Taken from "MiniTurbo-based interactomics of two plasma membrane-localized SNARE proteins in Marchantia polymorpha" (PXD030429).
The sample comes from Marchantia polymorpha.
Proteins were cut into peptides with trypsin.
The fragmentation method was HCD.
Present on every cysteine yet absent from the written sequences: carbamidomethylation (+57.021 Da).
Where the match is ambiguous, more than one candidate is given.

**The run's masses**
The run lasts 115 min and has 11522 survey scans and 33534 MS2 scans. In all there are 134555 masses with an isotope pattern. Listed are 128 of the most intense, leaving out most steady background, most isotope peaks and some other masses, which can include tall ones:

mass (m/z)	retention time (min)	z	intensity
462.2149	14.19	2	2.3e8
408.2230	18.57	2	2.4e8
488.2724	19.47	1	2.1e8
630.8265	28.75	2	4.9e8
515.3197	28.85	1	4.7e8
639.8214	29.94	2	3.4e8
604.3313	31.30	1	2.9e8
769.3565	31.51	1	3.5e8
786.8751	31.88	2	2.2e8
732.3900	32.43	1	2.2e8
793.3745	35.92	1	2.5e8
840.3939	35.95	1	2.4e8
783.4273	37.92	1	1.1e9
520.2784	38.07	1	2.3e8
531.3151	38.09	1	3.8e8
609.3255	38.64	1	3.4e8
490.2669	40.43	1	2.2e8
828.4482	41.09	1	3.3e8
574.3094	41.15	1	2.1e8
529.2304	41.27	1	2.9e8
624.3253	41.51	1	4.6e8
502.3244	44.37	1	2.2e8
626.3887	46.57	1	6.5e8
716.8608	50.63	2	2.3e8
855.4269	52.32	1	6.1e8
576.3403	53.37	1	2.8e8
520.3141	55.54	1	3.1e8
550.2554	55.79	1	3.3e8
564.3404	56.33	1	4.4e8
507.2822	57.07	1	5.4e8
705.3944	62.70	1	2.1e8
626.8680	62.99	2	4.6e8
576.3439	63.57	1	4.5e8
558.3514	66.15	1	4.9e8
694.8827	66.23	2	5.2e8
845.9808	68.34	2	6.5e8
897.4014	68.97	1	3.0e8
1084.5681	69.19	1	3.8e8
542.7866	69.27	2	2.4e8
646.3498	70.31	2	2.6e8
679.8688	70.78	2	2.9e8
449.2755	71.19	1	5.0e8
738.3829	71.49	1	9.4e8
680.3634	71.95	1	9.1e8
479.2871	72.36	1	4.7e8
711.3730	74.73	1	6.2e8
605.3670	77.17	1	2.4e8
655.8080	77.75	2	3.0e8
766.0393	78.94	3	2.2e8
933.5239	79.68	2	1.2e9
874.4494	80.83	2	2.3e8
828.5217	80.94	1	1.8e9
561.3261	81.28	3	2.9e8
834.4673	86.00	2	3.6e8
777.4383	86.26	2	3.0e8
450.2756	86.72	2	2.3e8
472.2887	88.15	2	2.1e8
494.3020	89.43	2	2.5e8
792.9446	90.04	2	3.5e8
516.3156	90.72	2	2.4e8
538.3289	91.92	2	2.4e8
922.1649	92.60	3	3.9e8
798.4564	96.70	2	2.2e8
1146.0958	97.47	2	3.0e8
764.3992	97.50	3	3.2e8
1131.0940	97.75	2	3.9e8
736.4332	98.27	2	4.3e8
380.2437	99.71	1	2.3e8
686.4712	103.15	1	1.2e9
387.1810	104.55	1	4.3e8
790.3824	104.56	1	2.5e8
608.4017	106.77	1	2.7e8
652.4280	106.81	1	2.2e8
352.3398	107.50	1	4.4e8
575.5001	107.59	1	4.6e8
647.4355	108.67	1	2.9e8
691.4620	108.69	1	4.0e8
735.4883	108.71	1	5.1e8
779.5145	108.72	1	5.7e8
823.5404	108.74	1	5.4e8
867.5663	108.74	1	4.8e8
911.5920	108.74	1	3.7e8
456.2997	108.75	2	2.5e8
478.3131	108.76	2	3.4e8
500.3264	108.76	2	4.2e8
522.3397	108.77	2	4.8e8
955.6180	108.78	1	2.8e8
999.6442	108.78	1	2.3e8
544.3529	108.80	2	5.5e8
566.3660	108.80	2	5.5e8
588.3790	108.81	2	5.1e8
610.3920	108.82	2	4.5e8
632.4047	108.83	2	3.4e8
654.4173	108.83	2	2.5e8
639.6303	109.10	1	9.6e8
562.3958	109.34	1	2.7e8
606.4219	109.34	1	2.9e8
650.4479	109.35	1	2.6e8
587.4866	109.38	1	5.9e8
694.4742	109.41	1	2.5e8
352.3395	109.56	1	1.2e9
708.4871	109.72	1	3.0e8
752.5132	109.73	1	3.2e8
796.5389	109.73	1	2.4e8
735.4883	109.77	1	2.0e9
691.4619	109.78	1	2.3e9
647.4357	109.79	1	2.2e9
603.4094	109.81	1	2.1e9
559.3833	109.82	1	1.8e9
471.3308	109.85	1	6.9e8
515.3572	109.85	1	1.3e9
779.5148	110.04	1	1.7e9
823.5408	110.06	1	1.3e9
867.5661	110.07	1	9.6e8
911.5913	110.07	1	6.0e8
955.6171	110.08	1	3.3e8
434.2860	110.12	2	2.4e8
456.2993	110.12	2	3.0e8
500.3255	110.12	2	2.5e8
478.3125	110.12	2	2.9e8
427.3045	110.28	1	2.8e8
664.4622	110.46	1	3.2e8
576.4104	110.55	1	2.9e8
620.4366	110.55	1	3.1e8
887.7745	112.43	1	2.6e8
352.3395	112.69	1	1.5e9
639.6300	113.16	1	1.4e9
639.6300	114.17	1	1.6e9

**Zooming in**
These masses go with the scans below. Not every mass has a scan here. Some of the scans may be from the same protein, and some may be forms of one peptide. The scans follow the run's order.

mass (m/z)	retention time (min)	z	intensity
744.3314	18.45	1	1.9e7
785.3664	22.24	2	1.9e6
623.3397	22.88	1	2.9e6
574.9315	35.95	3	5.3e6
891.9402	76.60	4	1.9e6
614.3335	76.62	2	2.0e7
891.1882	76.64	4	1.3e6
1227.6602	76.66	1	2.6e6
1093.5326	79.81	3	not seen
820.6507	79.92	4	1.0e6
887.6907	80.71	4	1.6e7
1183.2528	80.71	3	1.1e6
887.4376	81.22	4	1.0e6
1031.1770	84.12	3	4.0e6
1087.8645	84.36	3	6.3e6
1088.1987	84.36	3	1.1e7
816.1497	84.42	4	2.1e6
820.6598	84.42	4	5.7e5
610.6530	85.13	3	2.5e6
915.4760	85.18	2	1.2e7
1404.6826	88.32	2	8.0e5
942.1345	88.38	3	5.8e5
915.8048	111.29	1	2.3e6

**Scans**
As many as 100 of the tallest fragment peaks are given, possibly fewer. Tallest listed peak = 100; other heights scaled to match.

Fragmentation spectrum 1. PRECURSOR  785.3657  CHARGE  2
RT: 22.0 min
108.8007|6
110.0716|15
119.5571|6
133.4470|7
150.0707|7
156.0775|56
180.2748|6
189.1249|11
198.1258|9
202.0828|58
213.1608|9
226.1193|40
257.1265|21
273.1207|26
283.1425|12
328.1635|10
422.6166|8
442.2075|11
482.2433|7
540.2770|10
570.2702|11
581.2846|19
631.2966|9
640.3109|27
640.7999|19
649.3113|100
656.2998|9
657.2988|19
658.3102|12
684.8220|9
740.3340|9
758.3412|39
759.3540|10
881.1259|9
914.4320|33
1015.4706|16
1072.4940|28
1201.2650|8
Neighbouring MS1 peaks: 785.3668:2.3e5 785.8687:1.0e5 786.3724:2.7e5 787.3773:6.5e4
Interpretation: SNAPQGTGVTSGANATH
How sure: 99%
Runners-up: none in contention
Protein: SH3 domain-containing protein (Mp_7g18190, A0AAF6C106)
Fragment ions: 649.3113: y14²⁺; 202.0828: b2; 156.0775: y1; 226.1193: internal PQ; 758.3412: y8; 914.4320: y10; 1072.4940: y12; 640.3109: y14-H2O²⁺; 273.1207: b3; 257.1265: y2; 640.7999: y14-NH3²⁺; 657.2988: y7; 1015.4706: y11; 110.0716: immonium H; 283.1425: internal NAP; 570.2702: y6; 442.2075: y4; 328.1635: y3; 540.2770: internal PQGTGV; 684.8220: y15²⁺; 198.1258: internal PQ-CO; 656.2998: b7; 740.3340: y8-H2O

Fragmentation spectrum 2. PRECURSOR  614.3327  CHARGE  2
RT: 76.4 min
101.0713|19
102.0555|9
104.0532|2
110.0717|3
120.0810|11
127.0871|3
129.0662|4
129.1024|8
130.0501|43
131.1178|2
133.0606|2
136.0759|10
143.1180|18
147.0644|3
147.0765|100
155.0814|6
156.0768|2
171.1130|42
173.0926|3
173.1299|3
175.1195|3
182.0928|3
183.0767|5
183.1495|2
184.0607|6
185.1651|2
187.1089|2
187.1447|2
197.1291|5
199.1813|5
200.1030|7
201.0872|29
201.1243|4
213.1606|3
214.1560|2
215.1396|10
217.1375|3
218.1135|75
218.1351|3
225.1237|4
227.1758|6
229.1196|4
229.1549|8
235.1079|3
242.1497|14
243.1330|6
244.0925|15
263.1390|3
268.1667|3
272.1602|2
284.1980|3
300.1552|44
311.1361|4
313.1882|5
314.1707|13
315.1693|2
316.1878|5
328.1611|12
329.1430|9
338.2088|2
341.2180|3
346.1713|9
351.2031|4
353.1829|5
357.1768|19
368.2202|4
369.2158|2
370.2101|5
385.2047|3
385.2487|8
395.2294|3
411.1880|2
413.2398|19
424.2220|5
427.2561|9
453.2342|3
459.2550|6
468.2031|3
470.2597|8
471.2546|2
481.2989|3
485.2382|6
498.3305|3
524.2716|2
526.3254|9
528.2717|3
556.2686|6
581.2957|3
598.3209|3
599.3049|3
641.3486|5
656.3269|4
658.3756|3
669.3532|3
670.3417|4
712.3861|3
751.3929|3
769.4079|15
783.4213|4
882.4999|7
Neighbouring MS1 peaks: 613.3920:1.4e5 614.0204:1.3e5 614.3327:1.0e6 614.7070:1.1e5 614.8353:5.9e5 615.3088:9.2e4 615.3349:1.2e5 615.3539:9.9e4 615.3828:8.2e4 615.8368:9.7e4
Interpretation: VAEILDQLQAQ
How sure: 99%
Runners-up: none in contention
Protein: SH3 domain-containing protein (Mp_7g18190, A0AAF6C106)
Fragment ions: 147.0765: y1; 218.1135: y2; 300.1552: b3; 130.0501: y1-NH3; 171.1130: b2; 201.0872: y2-NH3; 357.1768: internal LDQ; 101.0713: immonium Q; 413.2398: b4; 143.1180: a2; 244.0925: internal DQ; 769.4079: b7; 242.1497: internal QL; 314.1707: internal AEI; 328.1611: y3-H2O; 215.1396: internal EI-CO; 102.0555: immonium E; 329.1430: y3-NH3; 427.2561: internal AEIL; 346.1713: y3; 526.3254: b5; 470.2597: internal ILDQ; 200.1030: y2-H2O; 882.4999: b8; 227.1758: internal IL; 243.1330: internal EI; 485.2382: internal DQLQ; 459.2550: y4; 370.2101: internal QLQ; 641.3486: b6; 199.1813: internal IL-CO; 313.1882: internal LQA; 229.1196: internal LD; 225.1237: internal EI-H2O; 129.0662: y1-H2O; 201.1243: internal LD-CO; 751.3929: b7-H2O; 498.3305: a5; 395.2294: b4-H2O; 272.1602: a3; 214.1560: internal QL-CO

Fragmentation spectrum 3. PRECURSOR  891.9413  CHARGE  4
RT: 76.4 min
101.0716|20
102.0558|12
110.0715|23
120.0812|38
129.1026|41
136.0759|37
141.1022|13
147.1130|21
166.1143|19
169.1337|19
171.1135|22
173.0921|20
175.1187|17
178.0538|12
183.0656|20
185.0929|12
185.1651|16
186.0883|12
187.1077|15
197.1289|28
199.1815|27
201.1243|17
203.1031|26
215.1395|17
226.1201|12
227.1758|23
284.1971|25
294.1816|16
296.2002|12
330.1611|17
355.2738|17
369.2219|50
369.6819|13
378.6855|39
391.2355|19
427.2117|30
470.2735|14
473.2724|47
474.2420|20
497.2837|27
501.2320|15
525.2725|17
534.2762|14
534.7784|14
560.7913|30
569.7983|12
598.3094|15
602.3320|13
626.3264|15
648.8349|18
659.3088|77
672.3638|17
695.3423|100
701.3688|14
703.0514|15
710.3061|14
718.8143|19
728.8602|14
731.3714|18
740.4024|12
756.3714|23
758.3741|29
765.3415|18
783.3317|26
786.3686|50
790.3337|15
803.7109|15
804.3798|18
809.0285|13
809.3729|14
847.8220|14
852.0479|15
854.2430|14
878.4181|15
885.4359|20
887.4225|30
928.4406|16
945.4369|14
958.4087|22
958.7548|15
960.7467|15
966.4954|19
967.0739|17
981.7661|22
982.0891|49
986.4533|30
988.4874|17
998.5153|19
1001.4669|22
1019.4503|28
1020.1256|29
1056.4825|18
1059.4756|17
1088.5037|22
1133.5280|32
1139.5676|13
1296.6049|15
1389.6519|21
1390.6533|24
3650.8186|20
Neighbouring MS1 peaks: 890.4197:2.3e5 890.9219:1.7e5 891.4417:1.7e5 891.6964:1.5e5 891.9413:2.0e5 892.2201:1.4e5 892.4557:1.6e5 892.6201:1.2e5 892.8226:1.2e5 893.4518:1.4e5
Interpretation: QRSESAPPITAGTPVVDTFM(ox)APPSYDDIKANGGR isolated at M+3
How sure: 90%
Runners-up: none in contention
Protein: SH3 domain-containing protein (Mp_7g18190, A0AAF6C106)
Fragment ions: 695.3423: y13²⁺; 659.3088: b6; 378.6855: b7²⁺; 120.0812: immonium F; 136.0759: immonium Y; 1133.5280: y21²⁺; 560.7913: b11-H2O²⁺; 427.2117: b8²⁺; 1390.6533: y13 M+1; 756.3714: b7; 1389.6519: y13; 101.0716: a1; 474.2420: y5; 966.4954: b9; 804.3798: y15²⁺; 648.8349: b13²⁺; 525.2725: b10-H2O²⁺; 175.1187: y1; 330.1611: b6²⁺; 928.4406: y17²⁺; 501.2320: b4; 598.3094: b12²⁺; 534.7784: b10²⁺ M+1; 534.2762: b10²⁺; 369.6819: b7-H2O²⁺; 602.3320: y6; 569.7983: b11²⁺; 102.0558: immonium E

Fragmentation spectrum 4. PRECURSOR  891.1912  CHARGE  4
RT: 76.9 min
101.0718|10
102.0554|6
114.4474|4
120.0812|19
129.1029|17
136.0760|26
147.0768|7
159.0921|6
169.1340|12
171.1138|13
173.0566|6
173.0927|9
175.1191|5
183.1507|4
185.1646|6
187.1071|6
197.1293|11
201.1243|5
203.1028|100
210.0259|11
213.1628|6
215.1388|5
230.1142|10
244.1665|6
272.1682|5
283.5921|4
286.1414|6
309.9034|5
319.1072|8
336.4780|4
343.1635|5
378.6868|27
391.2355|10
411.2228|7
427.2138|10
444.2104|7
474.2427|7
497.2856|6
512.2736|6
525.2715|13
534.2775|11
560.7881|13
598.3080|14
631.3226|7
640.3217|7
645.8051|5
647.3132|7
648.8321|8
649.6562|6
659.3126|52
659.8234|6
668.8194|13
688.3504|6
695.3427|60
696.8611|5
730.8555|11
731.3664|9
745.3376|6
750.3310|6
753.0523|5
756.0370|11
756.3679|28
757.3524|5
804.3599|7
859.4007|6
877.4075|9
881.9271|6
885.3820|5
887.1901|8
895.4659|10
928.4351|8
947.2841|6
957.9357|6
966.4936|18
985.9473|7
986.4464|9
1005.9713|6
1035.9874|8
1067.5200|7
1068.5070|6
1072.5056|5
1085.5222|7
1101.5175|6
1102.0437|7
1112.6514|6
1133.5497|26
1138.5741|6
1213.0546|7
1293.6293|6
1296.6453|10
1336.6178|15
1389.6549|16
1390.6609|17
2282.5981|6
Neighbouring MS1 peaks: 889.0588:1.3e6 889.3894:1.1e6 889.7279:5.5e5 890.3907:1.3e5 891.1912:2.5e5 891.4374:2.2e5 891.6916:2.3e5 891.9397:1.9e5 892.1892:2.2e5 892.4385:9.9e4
Interpretation: QRSESAPPITAGTPVVDTFM(ox)APPSYDDIKANGGR
How sure: 90%
Runners-up: none in contention
Protein: SH3 domain-containing protein (Mp_7g18190, A0AAF6C106)
Fragment ions: 695.3427: y13²⁺; 659.3126: b6; 756.3679: b7; 378.6868: b7²⁺; 136.0760: immonium Y; 1133.5497: y21²⁺; 120.0812: immonium F; 966.4936: b9; 1390.6609: y13 M+1; 1389.6549: y13; 598.3080: b12²⁺; 560.7881: b11-H2O²⁺; 525.2715: b10-H2O²⁺; 169.1340: internal PV-CO; 197.1293: internal PV; 534.2775: b10²⁺; 730.8555: y14²⁺; 756.0370: y21³⁺; 1296.6453: b13; 895.4659: b18-H2O²⁺; 230.1142: internal TAG; 427.2138: b8²⁺; 101.0718: a1; 173.0927: internal TA; 986.4464: y18²⁺ M+1; 648.8321: b13²⁺; 928.4351: y17²⁺; 640.3217: b13-NH3²⁺; 411.2228: internal PVVD; 985.9473: y18²⁺; 474.2427: y5; 1138.5741: b11; 512.2736: internal PVVDT; 102.0554: immonium E; 688.3504: b14-H2O²⁺; 175.1191: y1; 215.1388: internal IT

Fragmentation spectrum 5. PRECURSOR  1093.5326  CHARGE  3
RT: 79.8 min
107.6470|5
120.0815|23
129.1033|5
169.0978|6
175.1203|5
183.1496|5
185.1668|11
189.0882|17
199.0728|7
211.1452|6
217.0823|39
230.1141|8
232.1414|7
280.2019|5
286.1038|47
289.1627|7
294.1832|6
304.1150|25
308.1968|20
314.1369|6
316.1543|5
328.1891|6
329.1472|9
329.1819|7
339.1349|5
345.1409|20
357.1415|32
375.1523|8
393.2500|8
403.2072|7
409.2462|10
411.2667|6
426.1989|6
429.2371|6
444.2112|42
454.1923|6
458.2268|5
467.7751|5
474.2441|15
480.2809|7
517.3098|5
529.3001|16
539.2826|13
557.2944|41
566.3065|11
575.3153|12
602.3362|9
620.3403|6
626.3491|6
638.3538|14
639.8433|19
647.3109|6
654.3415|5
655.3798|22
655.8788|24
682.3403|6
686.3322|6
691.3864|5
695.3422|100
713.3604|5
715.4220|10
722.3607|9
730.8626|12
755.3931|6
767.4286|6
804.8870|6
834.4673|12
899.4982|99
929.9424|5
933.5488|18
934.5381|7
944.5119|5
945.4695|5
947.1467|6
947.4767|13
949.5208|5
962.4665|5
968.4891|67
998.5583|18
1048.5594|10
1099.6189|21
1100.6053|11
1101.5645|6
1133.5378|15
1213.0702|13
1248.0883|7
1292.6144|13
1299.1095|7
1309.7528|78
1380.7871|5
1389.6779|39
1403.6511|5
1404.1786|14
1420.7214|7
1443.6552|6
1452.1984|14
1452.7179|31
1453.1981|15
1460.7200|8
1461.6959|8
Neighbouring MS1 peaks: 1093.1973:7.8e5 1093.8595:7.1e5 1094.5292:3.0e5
Interpretation: SESAPPITAGTPVVDTFM(ox)APPSYDDIKANGGR isolated at M+1
How sure: 99%
Runners-up: none in contention
Protein: SH3 domain-containing protein (Mp_7g18190, A0AAF6C106)
Fragment ions: 695.3422: y13²⁺; 286.1038: b3-H2O; 217.0823: b2; 1389.6779: y13; 357.1415: b4-H2O; 304.1150: b3; 120.0815: immonium F; 308.1968: internal PPI; 189.0882: a2; 474.2441: y5; 1133.5378: y21²⁺; 1452.1984: y28²⁺; 1292.6144: y12; 730.8626: y14²⁺; 715.4220: y7; 409.2462: internal PPIT; 722.3607: y14-NH3²⁺; 602.3362: y6; 1460.7200: y14; 375.1523: b4; 230.1141: internal TAG; 232.1414: y2; 403.2072: y4; 289.1627: y3; 199.0728: b2-H2O; 480.2809: internal PPITA; 1248.0883: y24²⁺; 454.1923: b5-H2O; 686.3322: y13-H2O²⁺; 682.3403: b7; 945.4695: y9; 175.1203: y1

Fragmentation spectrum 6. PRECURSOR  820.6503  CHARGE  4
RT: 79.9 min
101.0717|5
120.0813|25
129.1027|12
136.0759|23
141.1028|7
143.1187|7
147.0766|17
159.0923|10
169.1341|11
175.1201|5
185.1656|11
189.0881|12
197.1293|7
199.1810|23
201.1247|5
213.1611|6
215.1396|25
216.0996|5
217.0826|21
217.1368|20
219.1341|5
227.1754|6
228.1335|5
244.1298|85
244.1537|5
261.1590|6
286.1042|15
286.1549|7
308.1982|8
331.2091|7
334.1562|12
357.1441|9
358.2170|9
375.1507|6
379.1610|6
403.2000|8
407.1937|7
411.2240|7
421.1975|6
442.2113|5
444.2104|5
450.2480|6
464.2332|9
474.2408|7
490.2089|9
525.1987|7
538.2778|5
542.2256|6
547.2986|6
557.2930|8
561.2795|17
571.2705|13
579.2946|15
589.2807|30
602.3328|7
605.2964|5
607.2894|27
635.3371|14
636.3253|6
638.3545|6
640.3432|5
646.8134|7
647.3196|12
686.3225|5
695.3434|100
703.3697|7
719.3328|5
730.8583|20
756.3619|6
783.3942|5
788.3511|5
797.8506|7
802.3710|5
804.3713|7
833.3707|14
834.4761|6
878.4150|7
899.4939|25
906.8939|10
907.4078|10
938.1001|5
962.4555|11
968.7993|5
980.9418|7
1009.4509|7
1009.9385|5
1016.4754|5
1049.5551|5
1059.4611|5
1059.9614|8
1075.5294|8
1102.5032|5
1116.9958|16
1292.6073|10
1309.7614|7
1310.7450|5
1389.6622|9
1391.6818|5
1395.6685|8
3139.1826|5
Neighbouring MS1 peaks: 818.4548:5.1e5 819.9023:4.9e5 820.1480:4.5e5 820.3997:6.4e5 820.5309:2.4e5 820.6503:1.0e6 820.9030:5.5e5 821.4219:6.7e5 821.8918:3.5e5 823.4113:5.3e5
Interpretation: SESAPPITAGTPVVDTFM(ox)APPSYDDIKANGGR isolated at M+2
How sure: 90%
Runners-up: none in contention
Protein: SH3 domain-containing protein (Mp_7g18190, A0AAF6C106)
Fragment ions: 695.3434: y13²⁺; 589.2807: y11-H2O²⁺; 120.0813: immonium F; 136.0759: immonium Y; 217.0826: b2; 730.8583: y14²⁺; 286.1042: b3-H2O; 647.3196: y12²⁺ M+1; 189.0881: a2; 1292.6073: y12; 358.2170: y7²⁺; 464.2332: y9-H2O²⁺; 357.1441: b4-H2O; 1389.6622: y13; 308.1982: internal PPI; 403.2000: y4; 411.2240: internal PVVD; 474.2408: y5; 804.3713: y15²⁺; 646.8134: y12²⁺; 602.3328: y6; 375.1507: b4; 175.1201: y1; 686.3225: y13-H2O²⁺; 783.3942: b8

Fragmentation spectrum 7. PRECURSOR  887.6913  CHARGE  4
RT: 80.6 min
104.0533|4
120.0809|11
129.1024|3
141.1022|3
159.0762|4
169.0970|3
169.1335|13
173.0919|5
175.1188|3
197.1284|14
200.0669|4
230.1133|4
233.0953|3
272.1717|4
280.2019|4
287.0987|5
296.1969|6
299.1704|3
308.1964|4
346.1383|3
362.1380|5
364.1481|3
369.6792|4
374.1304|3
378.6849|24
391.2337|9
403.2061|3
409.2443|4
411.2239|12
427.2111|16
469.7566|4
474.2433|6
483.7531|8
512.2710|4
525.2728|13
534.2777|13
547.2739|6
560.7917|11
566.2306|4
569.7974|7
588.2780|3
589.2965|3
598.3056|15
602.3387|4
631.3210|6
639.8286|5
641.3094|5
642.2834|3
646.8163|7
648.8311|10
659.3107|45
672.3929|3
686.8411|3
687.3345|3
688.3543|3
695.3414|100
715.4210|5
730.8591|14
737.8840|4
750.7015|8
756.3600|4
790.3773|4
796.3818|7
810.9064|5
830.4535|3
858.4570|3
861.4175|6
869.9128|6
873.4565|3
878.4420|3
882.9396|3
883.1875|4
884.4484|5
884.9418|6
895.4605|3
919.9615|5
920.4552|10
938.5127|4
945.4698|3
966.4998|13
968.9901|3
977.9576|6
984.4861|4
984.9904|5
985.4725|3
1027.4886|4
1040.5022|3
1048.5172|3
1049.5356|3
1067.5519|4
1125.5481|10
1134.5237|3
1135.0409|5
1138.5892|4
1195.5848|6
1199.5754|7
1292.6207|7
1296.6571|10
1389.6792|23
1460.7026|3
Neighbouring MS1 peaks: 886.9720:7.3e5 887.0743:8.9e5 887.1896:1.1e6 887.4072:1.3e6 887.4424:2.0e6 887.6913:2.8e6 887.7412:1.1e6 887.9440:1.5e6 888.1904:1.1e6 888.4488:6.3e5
Interpretation: QRSESAPPITAGTPVVDTFMAPPSYDDIKANGGR isolated at M+2
How sure: 98%
Runners-up: none in contention
Protein: SH3 domain-containing protein (Mp_7g18190, A0AAF6C106)
Fragment ions: 695.3414: y13²⁺; 659.3107: b6; 378.6849: b7²⁺; 1389.6792: y13; 427.2111: b8²⁺; 598.3056: b12²⁺; 197.1284: internal PV; 730.8591: y14²⁺; 169.1335: internal PV-CO; 966.4998: b9; 534.2777: b10²⁺; 525.2728: b10-H2O²⁺; 411.2239: internal PVVD; 120.0809: immonium F; 560.7917: b11-H2O²⁺; 1296.6571: b13; 648.8311: b13²⁺; 1125.5481: y21²⁺; 750.7015: y21³⁺; 483.7531: b9²⁺; 646.8163: y12²⁺; 796.3818: y15²⁺; 1292.6207: y12; 569.7974: b11²⁺; 977.9576: y18²⁺; 474.2433: y5; 296.1969: internal PVV; 869.9128: y16²⁺; 173.0919: internal TA; 639.8286: b13-H2O²⁺; 715.4210: y7; 641.3094: b6-H2O; 230.1133: internal TAG; 1027.4886: y19²⁺; 512.2710: internal PVVDT; 409.2443: internal PPIT; 104.0533: immonium M; 308.1964: internal PPI; 1067.5519: b10; 369.6792: b7-H2O²⁺; 1138.5892: b11; 883.1875: parent-NH3⁴⁺ M+1; 602.3387: y6; 737.8840: b15-H2O²⁺; 159.0762: internal SA; 756.3600: b7; 895.4605: b18-H2O²⁺; 882.9396: parent-NH3⁴⁺; 364.1481: internal DTF; 830.4535: y8; 642.2834: b6-NH3; 1049.5356: b10-H2O; 688.3543: b14-H2O²⁺; 1048.5172: b30³⁺; 945.4698: y9; 346.1383: internal DTF-H2O; 588.2780: b5; 175.1188: y1; 141.1022: internal AP-CO; 1460.7026: y14; 403.2061: y4; 968.9901: b19-H2O²⁺; 169.0970: internal AP; 589.2965: b12-H2O²⁺

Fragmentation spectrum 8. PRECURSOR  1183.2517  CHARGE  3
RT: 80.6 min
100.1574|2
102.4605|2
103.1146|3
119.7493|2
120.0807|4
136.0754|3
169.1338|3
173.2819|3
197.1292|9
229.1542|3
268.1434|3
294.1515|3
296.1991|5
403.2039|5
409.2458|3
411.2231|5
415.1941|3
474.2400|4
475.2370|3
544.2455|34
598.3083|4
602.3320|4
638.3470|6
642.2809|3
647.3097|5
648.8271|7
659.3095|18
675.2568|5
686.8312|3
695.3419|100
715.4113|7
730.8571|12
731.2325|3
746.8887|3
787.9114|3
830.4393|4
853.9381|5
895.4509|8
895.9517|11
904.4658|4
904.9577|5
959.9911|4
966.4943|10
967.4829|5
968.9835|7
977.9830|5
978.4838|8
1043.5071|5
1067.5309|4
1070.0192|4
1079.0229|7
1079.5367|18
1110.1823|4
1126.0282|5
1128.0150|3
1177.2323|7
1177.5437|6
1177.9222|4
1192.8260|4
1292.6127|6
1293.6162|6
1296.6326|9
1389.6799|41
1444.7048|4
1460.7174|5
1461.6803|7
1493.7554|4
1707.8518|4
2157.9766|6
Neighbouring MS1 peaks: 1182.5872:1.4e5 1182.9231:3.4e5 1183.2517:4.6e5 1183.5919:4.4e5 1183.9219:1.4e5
Interpretation: QRSESAPPITAGTPVVDTFMAPPSYDDIKANGGR isolated at M+2
How sure: 99%
Runners-up: none in contention
Protein: SH3 domain-containing protein (Mp_7g18190, A0AAF6C106)
Fragment ions: 695.3419: y13²⁺; 1389.6799: y13; 659.3095: b6; 730.8571: y14²⁺; 895.9517: b18-NH3²⁺; 966.4943: b9; 1296.6326: b13; 197.1292: internal PV; 895.4509: b18-H2O²⁺; 978.4838: b19²⁺ M+1; 1079.0229: b21²⁺; 715.4113: y7; 968.9835: b19-H2O²⁺; 648.8271: b13²⁺; 1293.6162: y12 M+1; 1177.5437: y11-H2O; 1292.6127: y12; 977.9830: b19²⁺; 411.2231: internal PVVD; 853.9381: b17²⁺; 403.2039: y4; 675.2568: internal PPSYDD; 1460.7174: y14; 1043.5071: b20²⁺; 474.2400: y5; 904.4658: b18²⁺; 830.4393: y8; 1070.0192: b21-H2O²⁺; 602.3320: y6; 598.3083: b12²⁺; 120.0807: immonium F; 1067.5309: b10; 475.2370: b9-NH3²⁺; 642.2809: b6-NH3; 787.9114: b16-NH3²⁺; 686.8312: y13-NH3²⁺; 136.0754: immonium Y; 169.1338: internal PV-CO; 746.8887: b15²⁺; 409.2458: internal PPIT; 268.1434: b2-NH3

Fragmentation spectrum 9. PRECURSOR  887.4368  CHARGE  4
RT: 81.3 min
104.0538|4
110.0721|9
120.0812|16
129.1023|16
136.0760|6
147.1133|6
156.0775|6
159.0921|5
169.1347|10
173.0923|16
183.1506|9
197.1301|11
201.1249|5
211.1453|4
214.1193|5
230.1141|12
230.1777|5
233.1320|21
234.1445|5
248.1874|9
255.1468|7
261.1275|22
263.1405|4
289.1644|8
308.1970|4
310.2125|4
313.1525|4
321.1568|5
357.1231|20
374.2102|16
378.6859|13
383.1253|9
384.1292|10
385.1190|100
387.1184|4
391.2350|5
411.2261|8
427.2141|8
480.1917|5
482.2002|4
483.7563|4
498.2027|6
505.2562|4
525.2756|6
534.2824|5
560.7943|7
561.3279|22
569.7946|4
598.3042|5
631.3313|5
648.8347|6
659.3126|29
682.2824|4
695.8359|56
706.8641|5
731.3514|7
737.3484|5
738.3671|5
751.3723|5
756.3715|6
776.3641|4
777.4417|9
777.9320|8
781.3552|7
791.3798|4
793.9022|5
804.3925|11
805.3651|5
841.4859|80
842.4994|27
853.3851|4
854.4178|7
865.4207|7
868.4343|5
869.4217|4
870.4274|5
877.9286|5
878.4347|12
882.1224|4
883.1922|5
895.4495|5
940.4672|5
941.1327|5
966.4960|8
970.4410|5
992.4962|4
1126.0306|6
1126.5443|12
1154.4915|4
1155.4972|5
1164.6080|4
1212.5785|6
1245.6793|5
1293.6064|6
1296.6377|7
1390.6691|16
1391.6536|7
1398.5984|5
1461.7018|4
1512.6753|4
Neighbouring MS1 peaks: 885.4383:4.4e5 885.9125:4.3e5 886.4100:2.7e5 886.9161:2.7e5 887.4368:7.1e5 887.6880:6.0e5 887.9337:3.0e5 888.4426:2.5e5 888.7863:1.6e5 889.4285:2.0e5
Relative to scan 4, this peptide measures about 15.02 Da lighter. The peaks in common include scan 4's b7, b7²⁺, b8²⁺, b9, b10²⁺, b12²⁺, b13 and b13²⁺. Moved by the same mass, divided by the ion's charge: that scan's y21²⁺ to 1126.0306.
Interpretation: QRSESAPPITAGTPVVDTFMAPPSYDDIKAN(deam)GGR
How sure: 80%
Runners-up: none in contention
Protein: SH3 domain-containing protein (Mp_7g18190, A0AAF6C106), if the peptide is right
Fragment ions: 695.8359: y13²⁺; 659.3126: b6; 120.0812: immonium F; 1390.6691: y13; 378.6859: b7²⁺; 230.1141: internal TAG; 289.1644: y3; 411.2261: internal PVVD; 966.4960: b9; 427.2141: b8²⁺; 560.7943: b11-H2O²⁺; 731.3514: y14²⁺; 1296.6377: b13; 525.2756: b10-H2O²⁺; 756.3715: b7; 1126.0306: y21²⁺; 648.8347: b13²⁺; 136.0760: immonium Y; 1293.6064: y12; 534.2824: b10²⁺; 883.1922: parent-NH3⁴⁺; 598.3042: b12²⁺; 738.3671: b7-H2O; 321.1568: b6-H2O²⁺; 895.4495: b18-H2O²⁺; 569.7946: b11²⁺; 1461.7018: y14; 308.1970: internal PPI; 483.7563: b9²⁺; 104.0538: immonium M

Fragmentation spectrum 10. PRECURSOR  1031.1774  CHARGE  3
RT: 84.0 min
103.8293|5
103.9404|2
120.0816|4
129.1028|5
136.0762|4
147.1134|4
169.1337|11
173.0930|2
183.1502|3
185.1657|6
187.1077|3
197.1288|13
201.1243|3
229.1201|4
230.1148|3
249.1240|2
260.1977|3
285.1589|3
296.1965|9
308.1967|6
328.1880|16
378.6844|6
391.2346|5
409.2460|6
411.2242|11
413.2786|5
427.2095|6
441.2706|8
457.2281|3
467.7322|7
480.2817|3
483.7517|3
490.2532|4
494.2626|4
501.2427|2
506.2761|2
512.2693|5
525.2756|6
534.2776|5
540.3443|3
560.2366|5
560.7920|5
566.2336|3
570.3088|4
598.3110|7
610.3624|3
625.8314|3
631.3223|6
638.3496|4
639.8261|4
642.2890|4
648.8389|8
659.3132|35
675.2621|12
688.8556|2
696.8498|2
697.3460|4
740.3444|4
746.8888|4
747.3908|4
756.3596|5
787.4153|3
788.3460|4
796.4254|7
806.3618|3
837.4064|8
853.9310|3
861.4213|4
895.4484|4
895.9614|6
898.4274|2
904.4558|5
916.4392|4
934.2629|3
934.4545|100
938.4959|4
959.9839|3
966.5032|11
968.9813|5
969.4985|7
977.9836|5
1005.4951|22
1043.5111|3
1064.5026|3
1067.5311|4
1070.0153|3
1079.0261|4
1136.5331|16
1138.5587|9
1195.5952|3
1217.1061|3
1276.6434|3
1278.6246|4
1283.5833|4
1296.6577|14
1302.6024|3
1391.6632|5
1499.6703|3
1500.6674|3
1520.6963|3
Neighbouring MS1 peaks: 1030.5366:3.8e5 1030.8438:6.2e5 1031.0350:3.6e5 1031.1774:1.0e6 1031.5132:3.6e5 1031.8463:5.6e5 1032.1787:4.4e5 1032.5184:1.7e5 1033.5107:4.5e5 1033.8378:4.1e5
Interpretation: QRSESAPPITAGTPVVDTFMAPPSYDDIK isolated at M+1
How sure: 99%
Runners-up: none in contention
Protein: SH3 domain-containing protein (Mp_7g18190, A0AAF6C106)
Fragment ions: 934.4545: y8; 659.3132: b6; 1005.4951: y9; 1136.5331: y10; 1296.6577: b13; 197.1288: internal PV; 675.2621: internal PPSYDD; 966.5032: b9; 169.1337: internal PV-CO; 411.2242: internal PVVD; 296.1965: internal PVV; 837.4064: y7; 648.8389: b13²⁺; 467.7322: y8²⁺; 969.4985: b19-NH3²⁺; 796.4254: b16²⁺; 598.3110: b12²⁺; 895.9614: b18-NH3²⁺; 308.1967: internal PPI; 427.2095: b8²⁺; 378.6844: b7²⁺; 409.2460: internal PPIT; 525.2756: b10-H2O²⁺; 534.2776: b10²⁺; 977.9836: b19²⁺; 756.3596: b7; 512.2693: internal PVVDT; 560.7920: b11-H2O²⁺; 904.4558: b18²⁺; 129.1028: y1-H2O; 968.9813: b19-H2O²⁺; 560.2366: internal PPSYD; 895.4484: b18-H2O²⁺; 916.4392: y8-H2O; 1079.0261: b21²⁺; 639.8261: b13-H2O²⁺; 642.2890: b6-NH3; 120.0816: immonium F; 136.0762: immonium Y; 490.2532: y4; 1283.5833: y11; 747.3908: b15²⁺ M+1; 229.1201: internal DI; 1067.5311: b10; 746.8888: b15²⁺; 147.1134: y1; 697.3460: b14²⁺; 1278.6246: b13-H2O; 740.3444: y6; 1195.5952: b12; 1043.5111: b20²⁺; 1070.0153: b21-H2O²⁺; 1500.6674: y13 M+1; 483.7517: b9²⁺; 787.4153: b16-H2O²⁺; 260.1977: y2; 201.1243: internal DI-CO; 1499.6703: y13; 480.2817: internal PPITA; 853.9310: b17²⁺; 230.1148: internal TAG; 688.8556: b14-NH3²⁺; 249.1240: internal TF; 501.2427: b4; 173.0930: internal TA

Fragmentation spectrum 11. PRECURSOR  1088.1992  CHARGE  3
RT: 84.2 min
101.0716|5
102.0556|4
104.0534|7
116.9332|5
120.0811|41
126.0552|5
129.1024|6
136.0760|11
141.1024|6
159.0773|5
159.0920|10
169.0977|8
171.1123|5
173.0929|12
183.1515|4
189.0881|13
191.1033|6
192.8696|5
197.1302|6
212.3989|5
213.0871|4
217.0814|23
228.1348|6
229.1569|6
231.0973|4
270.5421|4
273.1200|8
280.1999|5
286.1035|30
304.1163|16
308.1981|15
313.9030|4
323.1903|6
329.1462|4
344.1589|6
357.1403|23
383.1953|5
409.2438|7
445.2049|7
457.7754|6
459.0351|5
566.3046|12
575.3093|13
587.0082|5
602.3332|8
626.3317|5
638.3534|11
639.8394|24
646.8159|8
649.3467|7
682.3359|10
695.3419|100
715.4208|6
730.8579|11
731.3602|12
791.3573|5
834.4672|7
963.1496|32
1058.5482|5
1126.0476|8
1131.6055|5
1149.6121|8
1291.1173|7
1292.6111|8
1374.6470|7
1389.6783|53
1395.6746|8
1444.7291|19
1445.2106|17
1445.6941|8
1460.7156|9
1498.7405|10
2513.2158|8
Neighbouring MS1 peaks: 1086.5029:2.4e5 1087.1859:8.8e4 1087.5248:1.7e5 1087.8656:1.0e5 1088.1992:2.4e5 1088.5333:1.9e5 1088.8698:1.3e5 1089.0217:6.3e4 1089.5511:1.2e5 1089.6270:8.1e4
Interpretation: SESAPPITAGTPVVDTFMAPPSYDDIKANGGR isolated at M+1
How sure: 90%
Runners-up: none in contention
Protein: SH3 domain-containing protein (Mp_7g18190, A0AAF6C106)
Fragment ions: 695.3419: y13²⁺; 1389.6783: y13; 120.0811: immonium F; 286.1035: b3-H2O; 357.1403: b4-H2O; 217.0814: b2; 304.1163: b3; 308.1981: internal PPI; 189.0881: a2; 731.3602: y14²⁺ M+1; 173.0929: internal TA; 136.0760: immonium Y; 730.8579: y14²⁺; 682.3359: b7; 1460.7156: y14; 1395.6746: y27²⁺; 602.3332: y6; 1292.6111: y12; 169.0977: internal AP; 646.8159: y12²⁺; 445.2049: internal PPSY; 409.2438: internal PPIT; 104.0534: immonium M; 715.4208: y7; 141.1024: internal AP-CO; 197.1302: internal PV; 159.0773: internal SA; 102.0556: immonium E

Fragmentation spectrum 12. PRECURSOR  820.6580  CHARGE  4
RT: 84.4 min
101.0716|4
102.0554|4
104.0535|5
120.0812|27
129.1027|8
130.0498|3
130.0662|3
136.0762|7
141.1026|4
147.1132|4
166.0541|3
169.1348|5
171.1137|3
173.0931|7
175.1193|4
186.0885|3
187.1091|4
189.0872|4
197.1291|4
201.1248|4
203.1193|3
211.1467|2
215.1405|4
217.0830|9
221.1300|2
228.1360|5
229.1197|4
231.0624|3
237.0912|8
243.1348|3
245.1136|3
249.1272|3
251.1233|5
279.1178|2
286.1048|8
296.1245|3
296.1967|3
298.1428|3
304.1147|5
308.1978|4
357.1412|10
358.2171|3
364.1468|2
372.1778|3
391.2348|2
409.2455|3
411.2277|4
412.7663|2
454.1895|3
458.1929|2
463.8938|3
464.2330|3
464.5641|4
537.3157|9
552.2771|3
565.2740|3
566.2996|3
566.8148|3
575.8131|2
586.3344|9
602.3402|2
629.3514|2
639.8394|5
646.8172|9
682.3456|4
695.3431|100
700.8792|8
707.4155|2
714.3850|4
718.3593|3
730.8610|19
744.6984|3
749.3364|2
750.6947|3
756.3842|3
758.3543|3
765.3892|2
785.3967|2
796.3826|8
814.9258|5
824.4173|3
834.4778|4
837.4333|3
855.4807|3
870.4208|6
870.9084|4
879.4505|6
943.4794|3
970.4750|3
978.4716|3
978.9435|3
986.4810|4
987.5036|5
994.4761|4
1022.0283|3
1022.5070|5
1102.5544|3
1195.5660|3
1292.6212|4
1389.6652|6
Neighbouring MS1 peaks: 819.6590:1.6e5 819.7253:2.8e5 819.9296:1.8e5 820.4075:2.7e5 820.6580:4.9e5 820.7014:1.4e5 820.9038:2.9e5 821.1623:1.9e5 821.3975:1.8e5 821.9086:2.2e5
Interpretation: SESAPPITAGTPVVDTFM(ox)APPSYDDIKANGGR isolated at M+2
How sure: 90%
Runners-up: none in contention
Protein: SH3 domain-containing protein (Mp_7g18190, A0AAF6C106)
Fragment ions: 695.3431: y13²⁺; 120.0812: immonium F; 730.8610: y14²⁺; 357.1412: b4-H2O; 217.0830: b2; 646.8172: y12²⁺; 286.1048: b3-H2O; 173.0931: internal TA; 136.0762: immonium Y; 1389.6652: y13; 304.1147: b3; 169.1348: internal PV-CO; 104.0535: immonium M; 215.1405: internal IT; 189.0872: a2; 197.1291: internal PV; 229.1197: internal DI; 682.3456: b7; 1292.6212: y12; 994.4761: b11-H2O; 411.2277: internal PVVD; 175.1193: y1; 201.1248: internal DI-CO; 102.0554: immonium E; 308.1978: internal PPI; 231.0624: internal DD; 358.2171: y7²⁺; 409.2455: internal PPIT; 1195.5660: y11; 464.2330: y9-H2O²⁺; 454.1895: b5-H2O; 186.0885: internal AN; 296.1967: internal PVV; 463.8938: y13³⁺; 211.1467: internal PI; 765.3892: b8-H2O; 602.3402: y6

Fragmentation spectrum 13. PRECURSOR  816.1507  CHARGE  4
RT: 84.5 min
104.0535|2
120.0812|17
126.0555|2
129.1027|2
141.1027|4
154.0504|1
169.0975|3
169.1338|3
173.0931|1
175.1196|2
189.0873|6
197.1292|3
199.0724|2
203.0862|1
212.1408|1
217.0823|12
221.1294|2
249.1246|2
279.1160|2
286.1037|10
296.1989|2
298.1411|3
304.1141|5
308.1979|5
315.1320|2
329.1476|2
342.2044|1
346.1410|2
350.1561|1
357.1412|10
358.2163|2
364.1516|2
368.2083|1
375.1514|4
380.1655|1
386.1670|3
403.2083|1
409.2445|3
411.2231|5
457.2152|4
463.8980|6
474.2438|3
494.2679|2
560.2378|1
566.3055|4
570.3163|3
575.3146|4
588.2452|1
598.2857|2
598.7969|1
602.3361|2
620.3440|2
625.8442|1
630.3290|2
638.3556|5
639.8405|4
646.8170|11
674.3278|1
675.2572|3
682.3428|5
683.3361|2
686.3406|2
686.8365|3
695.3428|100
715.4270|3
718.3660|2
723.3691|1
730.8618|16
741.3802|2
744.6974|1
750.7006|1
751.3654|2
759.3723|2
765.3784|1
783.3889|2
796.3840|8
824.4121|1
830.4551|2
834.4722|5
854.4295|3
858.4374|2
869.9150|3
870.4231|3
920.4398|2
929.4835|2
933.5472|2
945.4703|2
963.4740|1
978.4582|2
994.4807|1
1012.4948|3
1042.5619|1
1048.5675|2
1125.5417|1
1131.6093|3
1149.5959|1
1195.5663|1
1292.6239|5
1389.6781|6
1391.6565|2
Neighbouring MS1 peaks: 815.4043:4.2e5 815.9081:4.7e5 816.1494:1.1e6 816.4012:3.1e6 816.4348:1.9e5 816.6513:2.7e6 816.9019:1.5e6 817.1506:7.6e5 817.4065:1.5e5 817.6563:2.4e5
Against scan 4, this peptide measures about 300.16 Da lighter. The peaks in common include scan 4's y1, y5, y13, y13²⁺ and y14²⁺.
Interpretation: SESAPPITAGTPVVDTFMAPPSYDDIKANGGR
How sure: 99%
Runners-up: none in contention
Protein: SH3 domain-containing protein (Mp_7g18190, A0AAF6C106)
Fragment ions: 695.3428: y13²⁺; 120.0812: immonium F; 730.8618: y14²⁺; 217.0823: b2; 646.8170: y12²⁺; 357.1412: b4-H2O; 286.1037: b3-H2O; 796.3840: y15²⁺; 463.8980: y13³⁺; 189.0873: a2; 1389.6781: y13; 1292.6239: y12; 682.3428: b7; 411.2231: internal PVVD; 308.1979: internal PPI; 304.1141: b3; 375.1514: b4; 457.2152: y5-NH3; 141.1027: internal AP-CO; 686.8365: y13-NH3²⁺; 870.4231: y16²⁺ M+1; 169.1338: internal PV-CO; 197.1292: internal PV; 169.0975: internal AP; 409.2445: internal PPIT; 474.2438: y5; 1012.4948: b11; 854.4295: b9; 869.9150: y16²⁺; 715.4270: y7; 602.3361: y6; 346.1410: internal DTF-H2O; 783.3889: b8; 945.4703: y9; 364.1516: internal DTF; 279.1160: internal FM; 830.4551: y8; 598.2857: y11²⁺; 221.1294: internal TF-CO; 686.3406: y13-H2O²⁺; 175.1196: y1; 104.0535: immonium M; 249.1246: internal TF; 199.0724: b2-H2O; 296.1989: internal PVV; 920.4398: y17²⁺; 358.2163: y7²⁺; 994.4807: b11-H2O; 750.7006: y21³⁺; 173.0931: internal TA; 1195.5663: y11; 560.2378: internal PPSYD; 1125.5417: y21²⁺; 380.1655: internal TFM; 403.2083: y4; 350.1561: internal FMA; 765.3784: b8-H2O; 203.0862: internal MA

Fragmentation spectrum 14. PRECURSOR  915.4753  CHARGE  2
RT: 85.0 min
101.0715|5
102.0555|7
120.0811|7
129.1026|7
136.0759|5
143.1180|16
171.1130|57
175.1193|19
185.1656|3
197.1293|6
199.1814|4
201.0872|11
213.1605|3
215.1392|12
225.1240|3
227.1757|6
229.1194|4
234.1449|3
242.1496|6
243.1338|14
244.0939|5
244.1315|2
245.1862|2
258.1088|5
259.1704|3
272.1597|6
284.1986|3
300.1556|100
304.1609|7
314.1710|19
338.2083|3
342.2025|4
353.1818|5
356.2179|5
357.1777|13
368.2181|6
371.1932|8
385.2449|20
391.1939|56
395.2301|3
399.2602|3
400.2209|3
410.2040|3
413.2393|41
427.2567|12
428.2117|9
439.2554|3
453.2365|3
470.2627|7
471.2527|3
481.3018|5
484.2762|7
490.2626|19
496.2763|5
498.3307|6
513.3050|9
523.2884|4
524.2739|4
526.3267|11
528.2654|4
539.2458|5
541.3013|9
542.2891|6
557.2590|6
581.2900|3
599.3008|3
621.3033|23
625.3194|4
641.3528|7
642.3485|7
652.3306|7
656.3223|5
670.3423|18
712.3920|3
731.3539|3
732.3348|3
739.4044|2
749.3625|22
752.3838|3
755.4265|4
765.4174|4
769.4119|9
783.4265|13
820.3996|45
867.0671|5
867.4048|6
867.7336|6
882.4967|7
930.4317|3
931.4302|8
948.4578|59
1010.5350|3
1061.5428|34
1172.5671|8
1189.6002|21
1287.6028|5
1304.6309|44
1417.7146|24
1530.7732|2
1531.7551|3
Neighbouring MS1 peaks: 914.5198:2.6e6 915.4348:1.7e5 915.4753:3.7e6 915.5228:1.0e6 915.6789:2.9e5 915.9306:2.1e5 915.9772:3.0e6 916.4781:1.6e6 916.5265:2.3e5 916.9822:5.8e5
Against scan 2, this peptide measures about 602.29 Da heavier. Recurring here: scan 2's b2, b3, b4, b5, b6, b7 and b8. Moved by the same mass: that scan's y1 to 749.3625 (y6 here), y2 to 820.3996 (y7 here), y3 to 948.4578 (y8 here), y4 to 1061.5428 (y9 here).
Interpretation: VAEILDQLQAQMVSER
How sure: 99%
Runners-up: none in contention
Protein: SH3 domain-containing protein (Mp_7g18190, A0AAF6C106)
Fragment ions: 300.1556: b3; 948.4578: y8; 171.1130: b2; 391.1939: y3; 820.3996: y7; 1304.6309: y11; 413.2393: b4; 1061.5428: y9; 1417.7146: y12; 621.3033: y5; 749.3625: y6; 1189.6002: y10; 385.2449: a4; 314.1710: internal AEI; 175.1193: y1; 490.2626: y4; 143.1180: a2; 243.1338: internal EI; 357.1777: internal LDQ; 427.2567: internal AEIL; 215.1392: internal EI-CO; 201.0872: internal AE; 526.3267: b5; 769.4119: b7; 931.4302: y8-NH3; 1172.5671: y10-NH3; 470.2627: internal ILDQ; 882.4967: b8; 304.1609: y2; 641.3528: b6; 102.0555: immonium E; 498.3307: a5; 227.1757: internal IL; 242.1496: internal QL; 272.1597: a3; 356.2179: internal EIL; 244.0939: internal DQ; 101.0715: immonium Q; 1287.6028: y11-NH3; 342.2025: internal ILD; 199.1814: internal IL-CO; 229.1194: internal LD; 338.2083: internal EIL-H2O; 752.3838: b7-NH3; 731.3539: y6-H2O; 225.1240: internal EI-H2O; 732.3348: y6-NH3; 395.2301: b4-H2O

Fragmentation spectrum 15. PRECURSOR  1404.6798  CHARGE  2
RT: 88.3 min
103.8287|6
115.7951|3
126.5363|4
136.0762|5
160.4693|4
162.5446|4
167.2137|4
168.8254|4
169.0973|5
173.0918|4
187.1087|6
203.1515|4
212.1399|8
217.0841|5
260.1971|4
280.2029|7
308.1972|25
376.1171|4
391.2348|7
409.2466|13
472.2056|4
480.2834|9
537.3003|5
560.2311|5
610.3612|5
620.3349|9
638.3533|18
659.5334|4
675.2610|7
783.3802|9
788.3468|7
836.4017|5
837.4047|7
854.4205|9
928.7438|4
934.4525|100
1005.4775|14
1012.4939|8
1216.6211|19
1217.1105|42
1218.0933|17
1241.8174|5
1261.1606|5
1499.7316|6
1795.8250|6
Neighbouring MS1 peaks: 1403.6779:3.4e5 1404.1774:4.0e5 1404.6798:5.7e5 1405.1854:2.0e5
Interpretation: SESAPPITAGTPVVDTFMAPPSYDDIK isolated at M+2
How sure: 90%
Runners-up: none in contention
Protein: SH3 domain-containing protein (Mp_7g18190, A0AAF6C106)
Fragment ions: 934.4525: y8; 308.1972: internal PPI; 1216.6211: y23²⁺; 1005.4775: y9; 409.2466: internal PPIT; 854.4205: b9; 480.2834: internal PPITA; 783.3802: b8; 1012.4939: b11; 675.2610: internal PPSYDD; 837.4047: y7; 537.3003: internal PPITAG; 836.4017: b9-H2O; 169.0973: internal AP; 217.0841: b2; 136.0762: immonium Y; 260.1971: y2; 472.2056: b5; 173.0918: internal TA

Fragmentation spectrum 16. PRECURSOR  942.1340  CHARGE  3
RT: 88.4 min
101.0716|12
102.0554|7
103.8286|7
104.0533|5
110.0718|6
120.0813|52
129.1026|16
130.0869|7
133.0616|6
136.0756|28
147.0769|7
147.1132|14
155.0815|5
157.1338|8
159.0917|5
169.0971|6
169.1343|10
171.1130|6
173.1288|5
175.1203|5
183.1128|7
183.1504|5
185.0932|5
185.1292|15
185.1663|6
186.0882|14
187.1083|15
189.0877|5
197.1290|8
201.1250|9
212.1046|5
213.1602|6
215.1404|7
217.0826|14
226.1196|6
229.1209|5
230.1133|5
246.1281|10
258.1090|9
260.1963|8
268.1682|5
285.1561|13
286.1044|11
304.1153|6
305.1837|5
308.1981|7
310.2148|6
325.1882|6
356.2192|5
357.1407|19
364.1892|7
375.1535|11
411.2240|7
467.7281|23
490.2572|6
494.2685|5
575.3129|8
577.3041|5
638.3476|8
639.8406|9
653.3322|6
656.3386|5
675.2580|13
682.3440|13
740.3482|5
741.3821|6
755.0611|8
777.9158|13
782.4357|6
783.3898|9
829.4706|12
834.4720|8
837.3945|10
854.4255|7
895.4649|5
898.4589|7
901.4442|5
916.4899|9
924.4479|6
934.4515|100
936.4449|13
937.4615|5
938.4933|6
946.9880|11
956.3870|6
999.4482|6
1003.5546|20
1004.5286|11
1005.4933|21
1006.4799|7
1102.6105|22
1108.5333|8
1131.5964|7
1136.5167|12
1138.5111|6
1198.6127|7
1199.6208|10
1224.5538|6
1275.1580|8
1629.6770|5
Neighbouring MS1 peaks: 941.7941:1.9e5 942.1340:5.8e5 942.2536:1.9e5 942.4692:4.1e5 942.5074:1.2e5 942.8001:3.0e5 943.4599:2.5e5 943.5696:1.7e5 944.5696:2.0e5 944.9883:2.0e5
Interpretation: SESAPPITAGTPVVDTFM(ox)APPSYDDIK isolated at M+2
How sure: 90%
Runners-up: none in contention
Protein: SH3 domain-containing protein (Mp_7g18190, A0AAF6C106)
Fragment ions: 934.4515: y8; 120.0813: immonium F; 136.0756: immonium Y; 467.7281: y8²⁺; 1005.4933: y9; 357.1407: b4-H2O; 129.1026: y1-H2O; 147.1132: y1; 217.0826: b2; 682.3440: b7; 286.1044: b3-H2O; 375.1535: b4; 837.3945: y7; 783.3898: b8; 260.1963: y2; 102.0554: immonium E; 130.0869: y1-NH3; 308.1981: internal PPI; 854.4255: b9; 411.2240: internal PVVD; 304.1153: b3; 490.2572: y4; 230.1133: internal TAG; 212.1046: internal TAG-H2O; 104.0533: immonium M; 740.3482: y6; 189.0877: a2

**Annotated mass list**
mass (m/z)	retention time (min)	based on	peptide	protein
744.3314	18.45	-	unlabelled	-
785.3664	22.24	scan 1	SNAPQGTGVTSGANATH	SH3 domain-containing protein (A0AAF6C106)
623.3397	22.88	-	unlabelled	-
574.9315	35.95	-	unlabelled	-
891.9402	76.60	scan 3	QRSESAPPITAGTPVVDTFM(ox)APPSYDDIKANGGR isolated at M+3	SH3 domain-containing protein (A0AAF6C106)
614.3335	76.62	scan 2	VAEILDQLQAQ	SH3 domain-containing protein (A0AAF6C106)
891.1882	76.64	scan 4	QRSESAPPITAGTPVVDTFM(ox)APPSYDDIKANGGR	SH3 domain-containing protein (A0AAF6C106)
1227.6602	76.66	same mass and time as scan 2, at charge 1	VAEILDQLQAQ	SH3 domain-containing protein (A0AAF6C106)
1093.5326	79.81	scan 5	SESAPPITAGTPVVDTFM(ox)APPSYDDIKANGGR isolated at M+1	SH3 domain-containing protein (A0AAF6C106)
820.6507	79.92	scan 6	SESAPPITAGTPVVDTFM(ox)APPSYDDIKANGGR isolated at M+2	SH3 domain-containing protein (A0AAF6C106)
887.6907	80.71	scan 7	QRSESAPPITAGTPVVDTFMAPPSYDDIKANGGR isolated at M+2	SH3 domain-containing protein (A0AAF6C106)
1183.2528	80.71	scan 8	QRSESAPPITAGTPVVDTFMAPPSYDDIKANGGR isolated at M+2	SH3 domain-containing protein (A0AAF6C106)
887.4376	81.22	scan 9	QRSESAPPITAGTPVVDTFMAPPSYDDIKAN(deam)GGR (uncertain)	SH3 domain-containing protein (A0AAF6C106), if the peptide is right
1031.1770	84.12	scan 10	QRSESAPPITAGTPVVDTFMAPPSYDDIK isolated at M+1	SH3 domain-containing protein (A0AAF6C106)
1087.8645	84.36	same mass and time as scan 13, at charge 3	SESAPPITAGTPVVDTFMAPPSYDDIKANGGR	SH3 domain-containing protein (A0AAF6C106)
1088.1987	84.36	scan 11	SESAPPITAGTPVVDTFMAPPSYDDIKANGGR isolated at M+1	SH3 domain-containing protein (A0AAF6C106)
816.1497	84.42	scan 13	SESAPPITAGTPVVDTFMAPPSYDDIKANGGR	SH3 domain-containing protein (A0AAF6C106)
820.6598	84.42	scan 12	SESAPPITAGTPVVDTFM(ox)APPSYDDIKANGGR isolated at M+2	SH3 domain-containing protein (A0AAF6C106)
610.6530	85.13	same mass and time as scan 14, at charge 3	VAEILDQLQAQMVSER	SH3 domain-containing protein (A0AAF6C106)
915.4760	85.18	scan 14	VAEILDQLQAQMVSER	SH3 domain-containing protein (A0AAF6C106)
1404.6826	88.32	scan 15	SESAPPITAGTPVVDTFMAPPSYDDIK isolated at M+2	SH3 domain-containing protein (A0AAF6C106)
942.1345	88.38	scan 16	SESAPPITAGTPVVDTFM(ox)APPSYDDIK isolated at M+2	SH3 domain-containing protein (A0AAF6C106)
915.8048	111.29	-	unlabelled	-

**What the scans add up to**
- Scans 1, 2, 3, 4, 5, 6, 7, 8, 10, 11, 12, 13, 14, 15 and 16: 7 peptides of SH3 domain-containing protein (Mp_7g18190, A0AAF6C106). These scans cover residues 244-310 of its 383 residues. Scan 9 may belong here too.